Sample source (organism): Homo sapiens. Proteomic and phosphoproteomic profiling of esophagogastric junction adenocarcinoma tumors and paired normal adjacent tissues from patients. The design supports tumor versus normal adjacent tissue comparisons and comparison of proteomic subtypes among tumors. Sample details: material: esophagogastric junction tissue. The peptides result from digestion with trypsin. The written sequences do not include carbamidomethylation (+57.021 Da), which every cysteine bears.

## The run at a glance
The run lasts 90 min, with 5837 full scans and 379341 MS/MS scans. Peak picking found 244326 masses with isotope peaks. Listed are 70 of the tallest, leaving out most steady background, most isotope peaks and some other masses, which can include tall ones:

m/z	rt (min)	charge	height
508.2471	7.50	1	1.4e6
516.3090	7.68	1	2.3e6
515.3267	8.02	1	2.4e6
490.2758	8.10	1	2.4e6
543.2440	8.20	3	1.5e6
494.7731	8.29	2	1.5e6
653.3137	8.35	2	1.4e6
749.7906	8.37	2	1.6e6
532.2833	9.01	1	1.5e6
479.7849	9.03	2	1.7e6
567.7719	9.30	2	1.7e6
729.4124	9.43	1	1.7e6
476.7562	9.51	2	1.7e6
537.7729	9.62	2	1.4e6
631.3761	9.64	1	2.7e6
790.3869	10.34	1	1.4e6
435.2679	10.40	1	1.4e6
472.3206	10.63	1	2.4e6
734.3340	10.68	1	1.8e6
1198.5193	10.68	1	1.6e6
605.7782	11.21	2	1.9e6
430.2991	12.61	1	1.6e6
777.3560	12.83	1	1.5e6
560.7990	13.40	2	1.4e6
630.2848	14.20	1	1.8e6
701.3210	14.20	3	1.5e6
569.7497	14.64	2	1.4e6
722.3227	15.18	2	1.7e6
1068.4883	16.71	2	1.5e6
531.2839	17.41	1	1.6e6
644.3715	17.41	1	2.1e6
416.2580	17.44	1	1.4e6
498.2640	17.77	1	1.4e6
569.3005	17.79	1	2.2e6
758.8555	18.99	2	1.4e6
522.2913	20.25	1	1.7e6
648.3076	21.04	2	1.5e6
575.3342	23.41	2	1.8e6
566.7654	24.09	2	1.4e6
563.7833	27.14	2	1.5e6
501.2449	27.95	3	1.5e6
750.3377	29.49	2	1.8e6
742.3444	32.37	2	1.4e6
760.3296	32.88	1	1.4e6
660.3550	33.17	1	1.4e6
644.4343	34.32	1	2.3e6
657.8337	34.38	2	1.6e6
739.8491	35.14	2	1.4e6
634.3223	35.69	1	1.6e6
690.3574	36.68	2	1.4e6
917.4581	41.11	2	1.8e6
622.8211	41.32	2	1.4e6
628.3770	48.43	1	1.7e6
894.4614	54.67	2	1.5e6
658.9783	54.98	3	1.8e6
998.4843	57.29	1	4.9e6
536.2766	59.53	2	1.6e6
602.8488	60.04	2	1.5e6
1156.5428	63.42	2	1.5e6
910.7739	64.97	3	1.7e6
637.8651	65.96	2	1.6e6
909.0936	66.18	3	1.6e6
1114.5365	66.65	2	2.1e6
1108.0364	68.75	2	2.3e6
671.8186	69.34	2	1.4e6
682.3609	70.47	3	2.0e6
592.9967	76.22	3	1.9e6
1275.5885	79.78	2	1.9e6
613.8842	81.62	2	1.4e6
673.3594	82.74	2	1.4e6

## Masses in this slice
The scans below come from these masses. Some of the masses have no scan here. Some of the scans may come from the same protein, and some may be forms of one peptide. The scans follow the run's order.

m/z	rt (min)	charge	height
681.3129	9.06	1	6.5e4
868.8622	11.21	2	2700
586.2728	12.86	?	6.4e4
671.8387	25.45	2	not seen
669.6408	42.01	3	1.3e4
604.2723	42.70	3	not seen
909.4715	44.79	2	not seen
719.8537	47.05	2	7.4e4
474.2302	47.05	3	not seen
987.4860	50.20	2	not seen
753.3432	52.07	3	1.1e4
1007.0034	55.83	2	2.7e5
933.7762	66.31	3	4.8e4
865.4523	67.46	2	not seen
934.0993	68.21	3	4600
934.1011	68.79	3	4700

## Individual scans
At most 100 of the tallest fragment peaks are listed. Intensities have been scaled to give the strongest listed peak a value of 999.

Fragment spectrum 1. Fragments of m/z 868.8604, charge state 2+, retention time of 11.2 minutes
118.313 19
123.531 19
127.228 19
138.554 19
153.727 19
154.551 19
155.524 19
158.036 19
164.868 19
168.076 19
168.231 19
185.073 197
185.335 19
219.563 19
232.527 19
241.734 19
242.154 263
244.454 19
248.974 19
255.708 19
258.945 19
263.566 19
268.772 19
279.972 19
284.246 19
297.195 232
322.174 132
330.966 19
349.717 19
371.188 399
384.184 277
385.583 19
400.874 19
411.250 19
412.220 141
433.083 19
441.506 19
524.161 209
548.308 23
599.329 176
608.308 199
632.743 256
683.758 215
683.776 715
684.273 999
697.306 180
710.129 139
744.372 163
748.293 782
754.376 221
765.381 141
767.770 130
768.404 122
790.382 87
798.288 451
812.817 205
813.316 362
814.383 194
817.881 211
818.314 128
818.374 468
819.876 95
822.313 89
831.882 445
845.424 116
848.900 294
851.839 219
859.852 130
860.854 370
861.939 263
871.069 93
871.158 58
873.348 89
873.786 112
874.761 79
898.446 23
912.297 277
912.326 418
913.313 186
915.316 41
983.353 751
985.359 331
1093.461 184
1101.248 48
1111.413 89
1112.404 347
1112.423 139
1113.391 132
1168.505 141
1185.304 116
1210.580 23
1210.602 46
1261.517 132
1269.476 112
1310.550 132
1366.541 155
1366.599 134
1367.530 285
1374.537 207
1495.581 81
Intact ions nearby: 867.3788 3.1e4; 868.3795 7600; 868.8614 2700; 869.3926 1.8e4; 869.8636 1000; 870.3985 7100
Best candidate: LQEPSAQANCCDSEK (confident)
Marked peaks: 242.154 (b2), 371.188 (b3), 608.308 (b6-H2O), 683.776 (y12^2+), 684.273 (y12^2+ isotope), 748.293 (y13^2+), 754.376 (b7), 798.288 (y6), 859.852 (prec-H2O^2+), 912.326 (y7), 983.353 (y8), 1111.413 (y9), 1269.476 (y11), 1366.541 (y12), 1374.537 (b12), 1495.581 (y13)

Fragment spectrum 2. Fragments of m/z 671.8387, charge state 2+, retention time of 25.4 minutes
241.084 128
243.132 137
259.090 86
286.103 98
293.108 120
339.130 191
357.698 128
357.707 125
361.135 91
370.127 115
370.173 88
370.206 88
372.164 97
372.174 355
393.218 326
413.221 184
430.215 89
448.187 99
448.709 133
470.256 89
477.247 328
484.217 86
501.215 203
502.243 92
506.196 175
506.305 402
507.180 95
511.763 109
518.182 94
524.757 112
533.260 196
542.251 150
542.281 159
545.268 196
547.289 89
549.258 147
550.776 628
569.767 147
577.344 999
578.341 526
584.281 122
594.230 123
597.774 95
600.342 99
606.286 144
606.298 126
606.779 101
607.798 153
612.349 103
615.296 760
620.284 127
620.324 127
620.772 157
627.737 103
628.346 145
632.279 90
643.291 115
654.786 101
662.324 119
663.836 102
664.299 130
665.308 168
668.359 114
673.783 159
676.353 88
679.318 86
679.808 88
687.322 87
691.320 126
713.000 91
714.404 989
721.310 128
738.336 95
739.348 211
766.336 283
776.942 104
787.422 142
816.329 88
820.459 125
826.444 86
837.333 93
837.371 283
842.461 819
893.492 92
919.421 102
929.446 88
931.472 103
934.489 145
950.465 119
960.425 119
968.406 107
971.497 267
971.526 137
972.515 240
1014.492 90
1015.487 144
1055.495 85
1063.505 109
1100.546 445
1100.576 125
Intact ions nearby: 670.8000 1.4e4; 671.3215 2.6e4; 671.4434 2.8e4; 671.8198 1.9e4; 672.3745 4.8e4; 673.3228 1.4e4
Best candidate: LEEEQHALFAR (confident)
Marked peaks: 243.132 (b2), 259.090 (internal EE), 357.707 (y6^2+), 372.174 (b3), 393.218 (y3), 413.221 (y7-NH3^2+), 477.247 (y8-H2O^2+), 501.215 (b4), 506.305 (y4), 549.258 (b9^2+), 550.776 (y9^2+), 577.344 (y5), 606.298 (y10-H2O^2+), 606.779 (y10-NH3^2+), 615.296 (y10^2+), 714.404 (y6), 738.336 (a6), 766.336 (b6), 837.371 (b7), 842.461 (y7), 950.465 (b8), 971.497 (y8), 1100.546 (y9)

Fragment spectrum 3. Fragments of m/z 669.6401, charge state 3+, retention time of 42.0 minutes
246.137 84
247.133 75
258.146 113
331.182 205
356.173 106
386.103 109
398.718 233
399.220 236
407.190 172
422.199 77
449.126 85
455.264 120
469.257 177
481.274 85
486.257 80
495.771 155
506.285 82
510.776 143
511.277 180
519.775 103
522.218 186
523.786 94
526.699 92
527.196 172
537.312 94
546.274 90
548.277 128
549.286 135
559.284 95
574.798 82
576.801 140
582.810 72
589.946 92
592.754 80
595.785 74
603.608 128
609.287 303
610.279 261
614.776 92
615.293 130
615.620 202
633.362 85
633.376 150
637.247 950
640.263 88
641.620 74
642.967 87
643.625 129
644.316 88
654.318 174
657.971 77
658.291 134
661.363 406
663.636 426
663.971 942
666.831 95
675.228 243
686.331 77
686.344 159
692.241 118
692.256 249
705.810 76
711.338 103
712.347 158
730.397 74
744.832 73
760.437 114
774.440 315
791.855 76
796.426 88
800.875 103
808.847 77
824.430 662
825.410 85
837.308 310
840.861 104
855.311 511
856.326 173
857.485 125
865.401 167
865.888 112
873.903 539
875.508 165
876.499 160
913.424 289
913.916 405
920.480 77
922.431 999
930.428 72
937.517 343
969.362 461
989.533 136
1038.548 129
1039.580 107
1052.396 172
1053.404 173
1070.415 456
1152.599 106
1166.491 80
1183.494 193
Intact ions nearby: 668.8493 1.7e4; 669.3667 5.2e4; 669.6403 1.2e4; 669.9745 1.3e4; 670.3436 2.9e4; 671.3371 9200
Best candidate: unknown

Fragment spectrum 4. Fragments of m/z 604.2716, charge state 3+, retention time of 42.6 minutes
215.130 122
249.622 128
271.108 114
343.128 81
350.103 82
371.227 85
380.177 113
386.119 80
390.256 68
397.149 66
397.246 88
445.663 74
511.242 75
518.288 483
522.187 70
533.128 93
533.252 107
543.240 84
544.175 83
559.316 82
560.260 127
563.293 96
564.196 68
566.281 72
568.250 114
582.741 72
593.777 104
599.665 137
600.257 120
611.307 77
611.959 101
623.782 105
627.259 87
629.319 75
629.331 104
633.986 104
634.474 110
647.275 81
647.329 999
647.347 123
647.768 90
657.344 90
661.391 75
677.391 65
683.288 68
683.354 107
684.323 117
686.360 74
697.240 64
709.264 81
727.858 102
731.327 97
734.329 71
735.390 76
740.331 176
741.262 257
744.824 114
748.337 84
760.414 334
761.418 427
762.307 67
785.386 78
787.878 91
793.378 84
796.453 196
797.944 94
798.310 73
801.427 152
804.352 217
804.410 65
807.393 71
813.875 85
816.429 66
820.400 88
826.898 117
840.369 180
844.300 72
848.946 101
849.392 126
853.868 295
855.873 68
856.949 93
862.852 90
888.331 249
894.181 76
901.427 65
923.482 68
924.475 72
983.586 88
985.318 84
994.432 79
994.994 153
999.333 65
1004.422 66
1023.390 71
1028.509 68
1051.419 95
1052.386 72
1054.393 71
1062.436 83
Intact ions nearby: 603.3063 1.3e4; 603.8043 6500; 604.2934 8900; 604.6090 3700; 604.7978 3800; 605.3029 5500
Best candidate: NAEEHCFYIEETLR (confident)
Marked peaks: 518.288 (y4), 564.196 (b5-NH3), 582.741 (b9^2+), 629.331 (y5-H2O), 647.329 (y5), 684.323 (y10^2+), 740.331 (y11-NH3^2+), 741.262 (b6), 760.414 (y6), 762.307 (b12^2+), 804.352 (y12-H2O^2+), 840.369 (y13-NH3^2+), 888.331 (b7), 923.482 (y7)

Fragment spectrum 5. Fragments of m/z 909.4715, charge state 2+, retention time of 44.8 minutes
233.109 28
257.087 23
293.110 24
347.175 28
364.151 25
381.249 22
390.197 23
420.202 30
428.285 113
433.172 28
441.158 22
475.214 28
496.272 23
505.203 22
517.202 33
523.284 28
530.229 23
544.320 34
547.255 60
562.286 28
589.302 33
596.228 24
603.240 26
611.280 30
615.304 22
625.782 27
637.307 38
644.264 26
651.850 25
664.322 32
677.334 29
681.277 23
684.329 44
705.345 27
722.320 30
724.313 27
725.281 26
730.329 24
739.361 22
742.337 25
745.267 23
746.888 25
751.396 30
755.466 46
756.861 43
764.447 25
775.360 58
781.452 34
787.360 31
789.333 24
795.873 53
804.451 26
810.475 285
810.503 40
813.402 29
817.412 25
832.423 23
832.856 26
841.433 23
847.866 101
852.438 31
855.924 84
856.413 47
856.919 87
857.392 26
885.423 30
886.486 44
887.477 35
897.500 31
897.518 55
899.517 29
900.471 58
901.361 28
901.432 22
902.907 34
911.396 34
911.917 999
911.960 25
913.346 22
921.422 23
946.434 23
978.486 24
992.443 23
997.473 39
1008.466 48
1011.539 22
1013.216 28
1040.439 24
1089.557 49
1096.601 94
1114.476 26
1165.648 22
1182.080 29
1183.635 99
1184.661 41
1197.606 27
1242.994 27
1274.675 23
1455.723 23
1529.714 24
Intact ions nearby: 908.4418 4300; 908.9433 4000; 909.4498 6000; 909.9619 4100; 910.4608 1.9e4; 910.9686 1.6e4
Best candidate: EYAASISAQSPPGTAVLR (fairly confident)
Marked peaks: 293.110 (b2), 364.151 (b3), 722.320 (b7), 775.360 (b8-H2O), 810.475 (y8), 897.518 (y9), 900.471 (prec-H2O^2+), 921.422 (b9), 1008.466 (b10), 1096.601 (y11), 1183.635 (y12)

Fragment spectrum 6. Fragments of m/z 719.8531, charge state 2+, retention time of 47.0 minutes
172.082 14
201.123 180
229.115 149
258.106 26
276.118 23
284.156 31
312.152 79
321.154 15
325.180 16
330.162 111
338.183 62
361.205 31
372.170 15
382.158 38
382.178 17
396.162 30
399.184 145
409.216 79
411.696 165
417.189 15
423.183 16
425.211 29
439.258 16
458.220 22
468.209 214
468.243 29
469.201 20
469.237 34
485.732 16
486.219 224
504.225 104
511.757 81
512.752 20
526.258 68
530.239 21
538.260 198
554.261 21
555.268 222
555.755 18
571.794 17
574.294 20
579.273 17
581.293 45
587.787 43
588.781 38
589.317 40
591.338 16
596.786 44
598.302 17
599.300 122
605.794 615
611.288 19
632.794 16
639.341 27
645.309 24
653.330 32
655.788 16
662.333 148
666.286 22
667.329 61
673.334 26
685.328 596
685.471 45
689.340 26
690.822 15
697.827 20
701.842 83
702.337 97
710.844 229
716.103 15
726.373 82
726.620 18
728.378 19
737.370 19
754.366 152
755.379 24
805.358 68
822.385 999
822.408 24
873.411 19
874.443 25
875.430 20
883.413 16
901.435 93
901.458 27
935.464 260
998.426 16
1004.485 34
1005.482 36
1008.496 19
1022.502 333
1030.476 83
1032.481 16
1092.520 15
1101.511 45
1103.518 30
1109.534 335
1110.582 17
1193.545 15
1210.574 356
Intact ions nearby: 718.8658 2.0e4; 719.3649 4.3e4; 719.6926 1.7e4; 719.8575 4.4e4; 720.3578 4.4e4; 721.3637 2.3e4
Best candidate: DITSSIHFEAYR (confident)
Marked peaks: 201.123 (a2), 229.115 (b2), 258.106 (internal TSS-H2O), 276.118 (internal TSS), 312.152 (b3-H2O), 321.154 (y2-NH3), 330.162 (b3), 338.183 (y2), 399.184 (b4-H2O), 409.216 (y3), 411.696 (y6^2+), 417.189 (b4), 425.211 (internal SSIH), 468.243 (y7^2+), 486.219 (b5-H2O), 504.225 (b5), 511.757 (y8^2+), 538.260 (y4), 555.268 (y9^2+), 596.786 (y10-H2O^2+), 599.300 (b6-H2O), 605.794 (y10^2+), 632.794 (b11^2+), 653.330 (y11-H2O^2+), 662.333 (y11^2+), 685.328 (y5), 710.844 (prec-H2O^2+), 726.373 (a7), 754.366 (b7), 805.358 (y6-NH3), 822.385 (y6), 883.413 (b8-H2O), 901.435 (b8), 935.464 (y7), 1004.485 (y8-H2O), 1005.482 (y8-NH3), 1022.502 (y8), 1030.476 (b9), 1092.520 (y9-NH3), 1101.511 (b10), 1109.534 (y9), 1193.545 (y10-NH3), 1210.574 (y10)

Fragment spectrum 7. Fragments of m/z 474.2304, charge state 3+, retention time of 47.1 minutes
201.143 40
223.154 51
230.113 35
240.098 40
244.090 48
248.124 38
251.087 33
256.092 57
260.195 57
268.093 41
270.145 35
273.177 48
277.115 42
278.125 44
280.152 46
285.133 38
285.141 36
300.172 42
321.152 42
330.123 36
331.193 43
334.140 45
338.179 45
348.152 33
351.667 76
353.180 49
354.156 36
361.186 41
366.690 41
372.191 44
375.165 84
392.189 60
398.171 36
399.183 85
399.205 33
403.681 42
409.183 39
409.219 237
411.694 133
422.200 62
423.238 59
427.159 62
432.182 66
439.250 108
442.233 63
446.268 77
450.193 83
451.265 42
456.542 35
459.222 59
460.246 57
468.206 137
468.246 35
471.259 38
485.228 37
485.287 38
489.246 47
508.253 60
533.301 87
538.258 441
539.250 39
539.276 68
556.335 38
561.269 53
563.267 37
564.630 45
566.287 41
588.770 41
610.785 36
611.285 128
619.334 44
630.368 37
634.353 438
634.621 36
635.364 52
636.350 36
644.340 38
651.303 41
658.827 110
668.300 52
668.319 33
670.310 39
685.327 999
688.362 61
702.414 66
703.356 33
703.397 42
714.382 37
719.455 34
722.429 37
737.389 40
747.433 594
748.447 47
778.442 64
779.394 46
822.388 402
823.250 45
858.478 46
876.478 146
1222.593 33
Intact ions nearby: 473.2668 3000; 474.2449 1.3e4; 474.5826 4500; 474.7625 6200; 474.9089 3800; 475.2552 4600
Best candidate: DITSS[Dehydrated]IHFEAYR (doubtful); else DIT[Dehydrated]SSIHFEAYR (doubtful); else D[Dehydrated]ITSSIHFEAYR (doubtful); else DITS[Dehydrated]SIHFEAYR (doubtful)
The site of the modification is ambiguous.
Marked peaks, assuming the first: 270.145 (internal SS[Dehydrated]I), 321.152 (y2-NH3), 338.179 (y2), 348.152 (internal FEA), 392.189 (y3-NH3), 399.183 (b4-H2O), 409.219 (y3), 411.694 (y6^2+), 468.206 (b5-H2O), 468.246 (y7^2+), 538.258 (y4), 668.300 (y5-NH3), 685.327 (y5), 822.388 (y6)

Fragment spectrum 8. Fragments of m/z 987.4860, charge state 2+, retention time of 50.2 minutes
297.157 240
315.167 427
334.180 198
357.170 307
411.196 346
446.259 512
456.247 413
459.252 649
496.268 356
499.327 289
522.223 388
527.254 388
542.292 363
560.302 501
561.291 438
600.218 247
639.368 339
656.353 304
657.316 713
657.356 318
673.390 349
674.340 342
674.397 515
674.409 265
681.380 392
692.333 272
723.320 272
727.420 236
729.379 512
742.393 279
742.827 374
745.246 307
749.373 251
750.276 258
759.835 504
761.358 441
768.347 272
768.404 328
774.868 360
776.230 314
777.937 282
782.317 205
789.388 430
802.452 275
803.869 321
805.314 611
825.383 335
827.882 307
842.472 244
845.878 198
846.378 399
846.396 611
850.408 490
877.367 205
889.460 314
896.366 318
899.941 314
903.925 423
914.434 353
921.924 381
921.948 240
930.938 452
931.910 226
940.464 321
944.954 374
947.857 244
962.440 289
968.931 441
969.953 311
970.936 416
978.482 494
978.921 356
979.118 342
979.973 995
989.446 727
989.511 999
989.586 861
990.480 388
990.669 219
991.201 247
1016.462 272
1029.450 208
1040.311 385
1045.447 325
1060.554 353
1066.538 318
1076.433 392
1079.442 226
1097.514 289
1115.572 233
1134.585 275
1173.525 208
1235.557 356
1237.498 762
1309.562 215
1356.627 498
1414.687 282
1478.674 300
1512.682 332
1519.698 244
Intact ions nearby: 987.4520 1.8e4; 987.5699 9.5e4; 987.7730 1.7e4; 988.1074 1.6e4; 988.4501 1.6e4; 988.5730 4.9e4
Best candidate: IGIGNSDQEMQQLNLEGK (confident)
Marked peaks: 315.167 (y3-H2O), 446.259 (y4), 542.292 (b6), 560.302 (y5), 656.353 (y6-NH3), 657.316 (b7), 673.390 (y6), 768.347 (b8-NH3), 845.878 (y15^2+), 846.378 (y15^2+ isotope), 914.434 (b9), 921.924 (y17-H2O^2+), 930.938 (y17^2+), 978.482 (prec-H2O^2+), 1045.447 (b10), 1060.554 (y9), 1173.525 (b11), 1414.687 (b13), 1519.698 (y13)

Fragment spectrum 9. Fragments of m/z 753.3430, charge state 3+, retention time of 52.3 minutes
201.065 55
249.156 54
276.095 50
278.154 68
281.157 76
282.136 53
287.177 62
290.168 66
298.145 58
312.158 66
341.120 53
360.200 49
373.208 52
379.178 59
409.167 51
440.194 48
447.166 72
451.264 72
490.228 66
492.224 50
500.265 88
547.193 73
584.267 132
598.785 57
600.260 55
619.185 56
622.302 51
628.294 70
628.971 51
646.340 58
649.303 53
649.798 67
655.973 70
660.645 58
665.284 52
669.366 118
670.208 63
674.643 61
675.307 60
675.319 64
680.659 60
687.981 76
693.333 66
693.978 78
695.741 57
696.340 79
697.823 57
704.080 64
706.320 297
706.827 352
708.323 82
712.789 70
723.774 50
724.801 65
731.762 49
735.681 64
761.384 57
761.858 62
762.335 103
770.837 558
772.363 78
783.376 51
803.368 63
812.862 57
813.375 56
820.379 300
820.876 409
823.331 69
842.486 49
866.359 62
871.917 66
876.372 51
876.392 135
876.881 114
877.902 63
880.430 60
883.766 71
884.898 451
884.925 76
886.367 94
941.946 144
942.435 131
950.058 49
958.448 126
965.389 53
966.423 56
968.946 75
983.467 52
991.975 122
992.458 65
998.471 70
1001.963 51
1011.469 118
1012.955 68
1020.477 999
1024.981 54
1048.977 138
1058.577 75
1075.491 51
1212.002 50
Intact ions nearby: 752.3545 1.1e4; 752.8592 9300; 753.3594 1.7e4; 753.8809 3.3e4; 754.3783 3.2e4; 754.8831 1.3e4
Best candidate: W[Dioxidation]GTIEVENTTHCEFAYLR (fairly confident)
Marked peaks: 276.095 (b2), 451.264 (y3), 490.228 (b4), 598.785 (y9^2+), 649.303 (y10^2+), 669.366 (y5), 697.823 (y11-NH3^2+), 706.320 (y11^2+), 706.827 (y11^2+ isotope), 762.335 (y12-NH3^2+), 770.837 (y12^2+), 820.379 (y13^2+), 820.876 (y13^2+ isotope), 876.392 (y14-NH3^2+), 884.898 (y14^2+), 958.448 (y7), 983.467 (y16-NH3^2+), 991.975 (y16^2+), 1011.469 (y17-H2O^2+), 1020.477 (y17^2+)

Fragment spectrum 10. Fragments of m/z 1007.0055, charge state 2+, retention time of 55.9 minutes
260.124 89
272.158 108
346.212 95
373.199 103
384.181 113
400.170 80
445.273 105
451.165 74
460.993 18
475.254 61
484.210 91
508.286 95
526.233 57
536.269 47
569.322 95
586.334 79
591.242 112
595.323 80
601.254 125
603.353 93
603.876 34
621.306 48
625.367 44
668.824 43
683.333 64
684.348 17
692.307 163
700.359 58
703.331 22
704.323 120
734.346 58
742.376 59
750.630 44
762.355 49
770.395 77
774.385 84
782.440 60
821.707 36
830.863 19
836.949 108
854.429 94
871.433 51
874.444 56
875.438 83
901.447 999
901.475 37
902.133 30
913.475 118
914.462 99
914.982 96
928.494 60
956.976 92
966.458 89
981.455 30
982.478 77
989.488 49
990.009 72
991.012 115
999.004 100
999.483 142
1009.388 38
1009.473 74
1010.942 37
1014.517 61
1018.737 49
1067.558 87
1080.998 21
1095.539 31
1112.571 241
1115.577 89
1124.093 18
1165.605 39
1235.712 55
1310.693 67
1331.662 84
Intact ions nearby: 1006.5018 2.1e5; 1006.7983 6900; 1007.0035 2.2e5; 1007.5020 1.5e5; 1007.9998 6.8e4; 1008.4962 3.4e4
Best candidate: TSALYFSQTIPISEHYR (fairly confident)
Marked peaks: 260.124 (b3), 272.158 (internal SAL), 373.199 (b4), 536.269 (b5), 683.333 (b6), 901.447 (y7), 981.455 (b9-H2O), 999.483 (b9), 1014.517 (y8), 1095.539 (b10-NH3), 1112.571 (b10), 1115.577 (y9)

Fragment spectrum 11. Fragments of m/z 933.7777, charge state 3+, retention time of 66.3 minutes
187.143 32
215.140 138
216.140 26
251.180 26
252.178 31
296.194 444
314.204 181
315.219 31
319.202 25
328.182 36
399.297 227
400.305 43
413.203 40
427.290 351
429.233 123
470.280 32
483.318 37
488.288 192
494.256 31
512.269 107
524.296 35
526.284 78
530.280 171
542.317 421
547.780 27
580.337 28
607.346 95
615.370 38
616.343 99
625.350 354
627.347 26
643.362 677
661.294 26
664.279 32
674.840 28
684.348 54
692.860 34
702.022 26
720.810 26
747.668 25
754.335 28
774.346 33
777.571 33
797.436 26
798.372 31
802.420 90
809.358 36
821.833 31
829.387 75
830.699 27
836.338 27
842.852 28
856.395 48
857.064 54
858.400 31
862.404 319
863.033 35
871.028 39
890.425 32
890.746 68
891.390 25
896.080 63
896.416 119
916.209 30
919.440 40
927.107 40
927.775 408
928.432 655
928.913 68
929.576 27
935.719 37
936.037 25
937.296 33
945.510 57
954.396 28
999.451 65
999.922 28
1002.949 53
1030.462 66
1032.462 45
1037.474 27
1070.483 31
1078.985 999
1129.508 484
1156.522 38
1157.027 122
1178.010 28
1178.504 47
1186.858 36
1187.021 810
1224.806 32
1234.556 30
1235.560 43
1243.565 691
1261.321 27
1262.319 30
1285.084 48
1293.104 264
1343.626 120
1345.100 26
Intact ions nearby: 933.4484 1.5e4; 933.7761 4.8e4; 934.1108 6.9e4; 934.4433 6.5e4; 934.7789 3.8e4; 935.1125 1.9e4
Best candidate: LTVIDTPGFGDHINNENCWQPIMK (confident)
Marked peaks: 187.143 (a2), 215.140 (b2), 296.194 (b3-H2O), 314.204 (b3), 399.297 (a4), 427.290 (b4), 429.233 (internal TVID), 470.280 (y4-H2O), 488.288 (y4), 542.317 (b5), 615.370 (a6), 616.343 (y5), 625.350 (b6-H2O), 643.362 (b6), 674.840 (b13-H2O^2+), 797.436 (b8), 802.420 (y6), 862.404 (b16^2+), 891.390 (y14-NH3^2+), 896.080 (y23^3+), 896.416 (y23^3+ isotope), 919.440 (b17^2+), 927.775 (prec-H2O^3+), 928.432 (y15^2+), 999.451 (b18^2+), 1030.462 (y17^2+), 1070.483 (y18-NH3^2+), 1078.985 (y18^2+), 1129.508 (y19^2+), 1156.522 (b20^2+), 1178.010 (y20-H2O^2+), 1178.504 (y20-NH3^2+), 1187.021 (y20^2+), 1234.556 (y21-H2O^2+), 1243.565 (y21^2+), 1293.104 (y22^2+), 1343.626 (y23^2+)

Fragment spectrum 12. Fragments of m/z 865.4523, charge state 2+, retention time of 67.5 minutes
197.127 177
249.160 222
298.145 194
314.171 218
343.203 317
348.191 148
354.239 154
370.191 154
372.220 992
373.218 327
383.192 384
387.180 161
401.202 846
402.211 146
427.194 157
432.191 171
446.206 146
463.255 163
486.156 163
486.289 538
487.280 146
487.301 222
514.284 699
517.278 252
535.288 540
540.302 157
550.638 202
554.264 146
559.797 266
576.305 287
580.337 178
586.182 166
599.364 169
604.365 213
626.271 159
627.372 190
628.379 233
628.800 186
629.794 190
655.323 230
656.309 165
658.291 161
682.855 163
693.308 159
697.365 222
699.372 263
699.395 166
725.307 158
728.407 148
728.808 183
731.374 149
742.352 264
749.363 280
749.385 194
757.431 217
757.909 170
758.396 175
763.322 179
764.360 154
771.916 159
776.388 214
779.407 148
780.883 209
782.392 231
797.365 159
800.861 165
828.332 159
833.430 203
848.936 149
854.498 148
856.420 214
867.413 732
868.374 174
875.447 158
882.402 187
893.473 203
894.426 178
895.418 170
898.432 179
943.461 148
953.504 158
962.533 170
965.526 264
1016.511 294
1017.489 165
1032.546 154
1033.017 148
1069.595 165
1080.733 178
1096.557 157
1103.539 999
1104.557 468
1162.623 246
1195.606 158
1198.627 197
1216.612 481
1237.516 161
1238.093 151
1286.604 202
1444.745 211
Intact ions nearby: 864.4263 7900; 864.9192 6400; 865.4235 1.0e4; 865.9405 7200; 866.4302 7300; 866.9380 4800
Best candidate: unknown

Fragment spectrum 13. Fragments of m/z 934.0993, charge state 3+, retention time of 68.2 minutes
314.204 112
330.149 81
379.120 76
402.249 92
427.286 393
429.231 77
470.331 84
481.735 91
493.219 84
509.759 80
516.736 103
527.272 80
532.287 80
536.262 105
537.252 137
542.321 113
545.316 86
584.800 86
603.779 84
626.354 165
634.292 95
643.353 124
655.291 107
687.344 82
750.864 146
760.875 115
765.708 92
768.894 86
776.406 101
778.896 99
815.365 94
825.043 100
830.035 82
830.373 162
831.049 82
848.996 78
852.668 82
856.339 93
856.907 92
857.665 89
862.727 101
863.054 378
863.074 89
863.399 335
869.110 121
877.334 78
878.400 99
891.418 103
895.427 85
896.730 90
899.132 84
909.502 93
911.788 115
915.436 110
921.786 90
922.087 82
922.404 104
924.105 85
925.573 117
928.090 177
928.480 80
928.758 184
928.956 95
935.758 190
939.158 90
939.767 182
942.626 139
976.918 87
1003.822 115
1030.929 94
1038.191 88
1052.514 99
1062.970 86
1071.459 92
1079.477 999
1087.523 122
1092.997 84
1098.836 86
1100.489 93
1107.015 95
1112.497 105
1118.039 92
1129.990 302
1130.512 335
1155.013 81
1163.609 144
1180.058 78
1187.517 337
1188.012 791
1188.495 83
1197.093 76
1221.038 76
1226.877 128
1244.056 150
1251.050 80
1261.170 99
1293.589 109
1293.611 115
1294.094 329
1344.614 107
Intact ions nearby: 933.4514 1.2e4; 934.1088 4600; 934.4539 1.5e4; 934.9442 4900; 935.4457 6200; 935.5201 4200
Best candidate: LTVIDTPGFGDHIN[Deamidated]NENCWQPIMK (doubtful); else LTVIDTPGFGDHINN[Deamidated]ENCWQPIMK (doubtful); else LTVIDTPGFGDHINNEN[Deamidated]CWQPIMK (doubtful)
The site of the modification is ambiguous.
Marked peaks, assuming the first: 314.204 (b3), 427.286 (b4), 429.231 (internal TVID), 481.735 (y7^2+), 542.321 (b5), 862.727 (y22^3+), 928.090 (prec-H2O^3+), 1079.477 (y18^2+), 1092.997 (b19^2+), 1129.990 (y19^2+), 1187.517 (y20^2+), 1188.012 (y20^2+ isotope), 1188.495 (y9-NH3), 1244.056 (y21^2+), 1293.589 (y22^2+)

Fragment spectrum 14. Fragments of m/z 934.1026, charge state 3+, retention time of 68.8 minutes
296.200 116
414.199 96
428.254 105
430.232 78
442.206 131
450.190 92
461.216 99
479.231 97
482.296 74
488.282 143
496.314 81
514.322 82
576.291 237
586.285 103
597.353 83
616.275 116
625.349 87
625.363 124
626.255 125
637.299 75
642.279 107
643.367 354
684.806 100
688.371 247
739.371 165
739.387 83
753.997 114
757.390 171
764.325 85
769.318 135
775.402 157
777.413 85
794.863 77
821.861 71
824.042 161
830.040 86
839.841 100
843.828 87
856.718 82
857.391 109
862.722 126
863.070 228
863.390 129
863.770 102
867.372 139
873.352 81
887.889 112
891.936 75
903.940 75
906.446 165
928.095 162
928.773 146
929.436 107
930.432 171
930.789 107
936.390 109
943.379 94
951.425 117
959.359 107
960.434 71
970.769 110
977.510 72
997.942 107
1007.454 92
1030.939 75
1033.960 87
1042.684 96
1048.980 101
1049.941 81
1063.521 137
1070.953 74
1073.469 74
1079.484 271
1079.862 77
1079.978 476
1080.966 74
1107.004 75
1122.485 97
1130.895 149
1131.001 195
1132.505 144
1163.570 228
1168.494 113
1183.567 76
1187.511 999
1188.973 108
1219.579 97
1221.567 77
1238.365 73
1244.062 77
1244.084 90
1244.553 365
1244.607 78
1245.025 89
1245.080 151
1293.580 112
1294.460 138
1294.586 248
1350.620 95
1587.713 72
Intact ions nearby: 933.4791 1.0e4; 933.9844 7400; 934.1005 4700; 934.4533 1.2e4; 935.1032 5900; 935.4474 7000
Best candidate: LTVIDTPGFGDHIN[Deamidated]NENCWQPIMK (doubtful); else LTVIDTPGFGDHINN[Deamidated]ENCWQPIMK (doubtful); else LTVIDTPGFGDHINNEN[Deamidated]CWQPIMK (doubtful); else LTVIDTPGFGDHINNENCWQ[Deamidated]PIMK (doubtful)
The site of the modification is ambiguous.
Marked peaks, assuming the first: 296.200 (b3-H2O), 488.282 (y4), 625.349 (b6-H2O), 643.367 (b6), 862.722 (y22^3+), 928.095 (prec-H2O^3+), 1030.939 (y17^2+), 1070.953 (y18-NH3^2+), 1079.484 (y18^2+), 1079.978 (y18^2+ isotope), 1187.511 (y20^2+), 1244.062 (y21^2+), 1293.580 (y22^2+)

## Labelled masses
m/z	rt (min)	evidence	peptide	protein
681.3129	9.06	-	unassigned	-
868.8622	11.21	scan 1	LQEPSAQANCCDSEK	EMILIN2
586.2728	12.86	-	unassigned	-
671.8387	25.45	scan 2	LEEEQHALFAR	IKBIP
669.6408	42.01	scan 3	unassigned	-
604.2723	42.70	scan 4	NAEEHCFYIEETLR	EMILIN2
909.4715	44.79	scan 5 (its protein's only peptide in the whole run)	EYAASISAQSPPGTAVLR	DCHS1 (rests on one peptide)
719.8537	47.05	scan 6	DITSSIHFEAYR	SEPTIN9
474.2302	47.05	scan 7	DITSS[Dehydrated]IHFEAYR (site uncertain)	SEPTIN9
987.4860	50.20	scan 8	IGIGNSDQEMQQLNLEGK	RBPJ
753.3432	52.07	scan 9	W[Dioxidation]GTIEVENTTHCEFAYLR	SEPTIN9
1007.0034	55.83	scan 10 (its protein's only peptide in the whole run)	TSALYFSQTIPISEHYR	GTDC1 (rests on one peptide)
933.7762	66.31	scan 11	LTVIDTPGFGDHINNENCWQPIMK	SEPTIN9
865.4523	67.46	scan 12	unassigned	-
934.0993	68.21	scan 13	LTVIDTPGFGDHIN[Deamidated]NENCWQPIMK (only a guess)	SEPTIN9, if the peptide is right
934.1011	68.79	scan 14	LTVIDTPGFGDHIN[Deamidated]NENCWQPIMK (only a guess)	SEPTIN9, if the peptide is right

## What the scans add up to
- Scans 1 and 4: 2 peptides of EMILIN-2 (EMILIN2, Q9BXX0). These scans cover residues 387-401 and 463-476 of its 1053 residues.
- Scans 6, 7, 9 and 11: 3 peptides of Septin-9 (SEPTIN9, Q9UHD8). These scans cover residues 358-381, 520-537 and 550-561 of its 586 residues. Scans 13 and 14 may belong here too.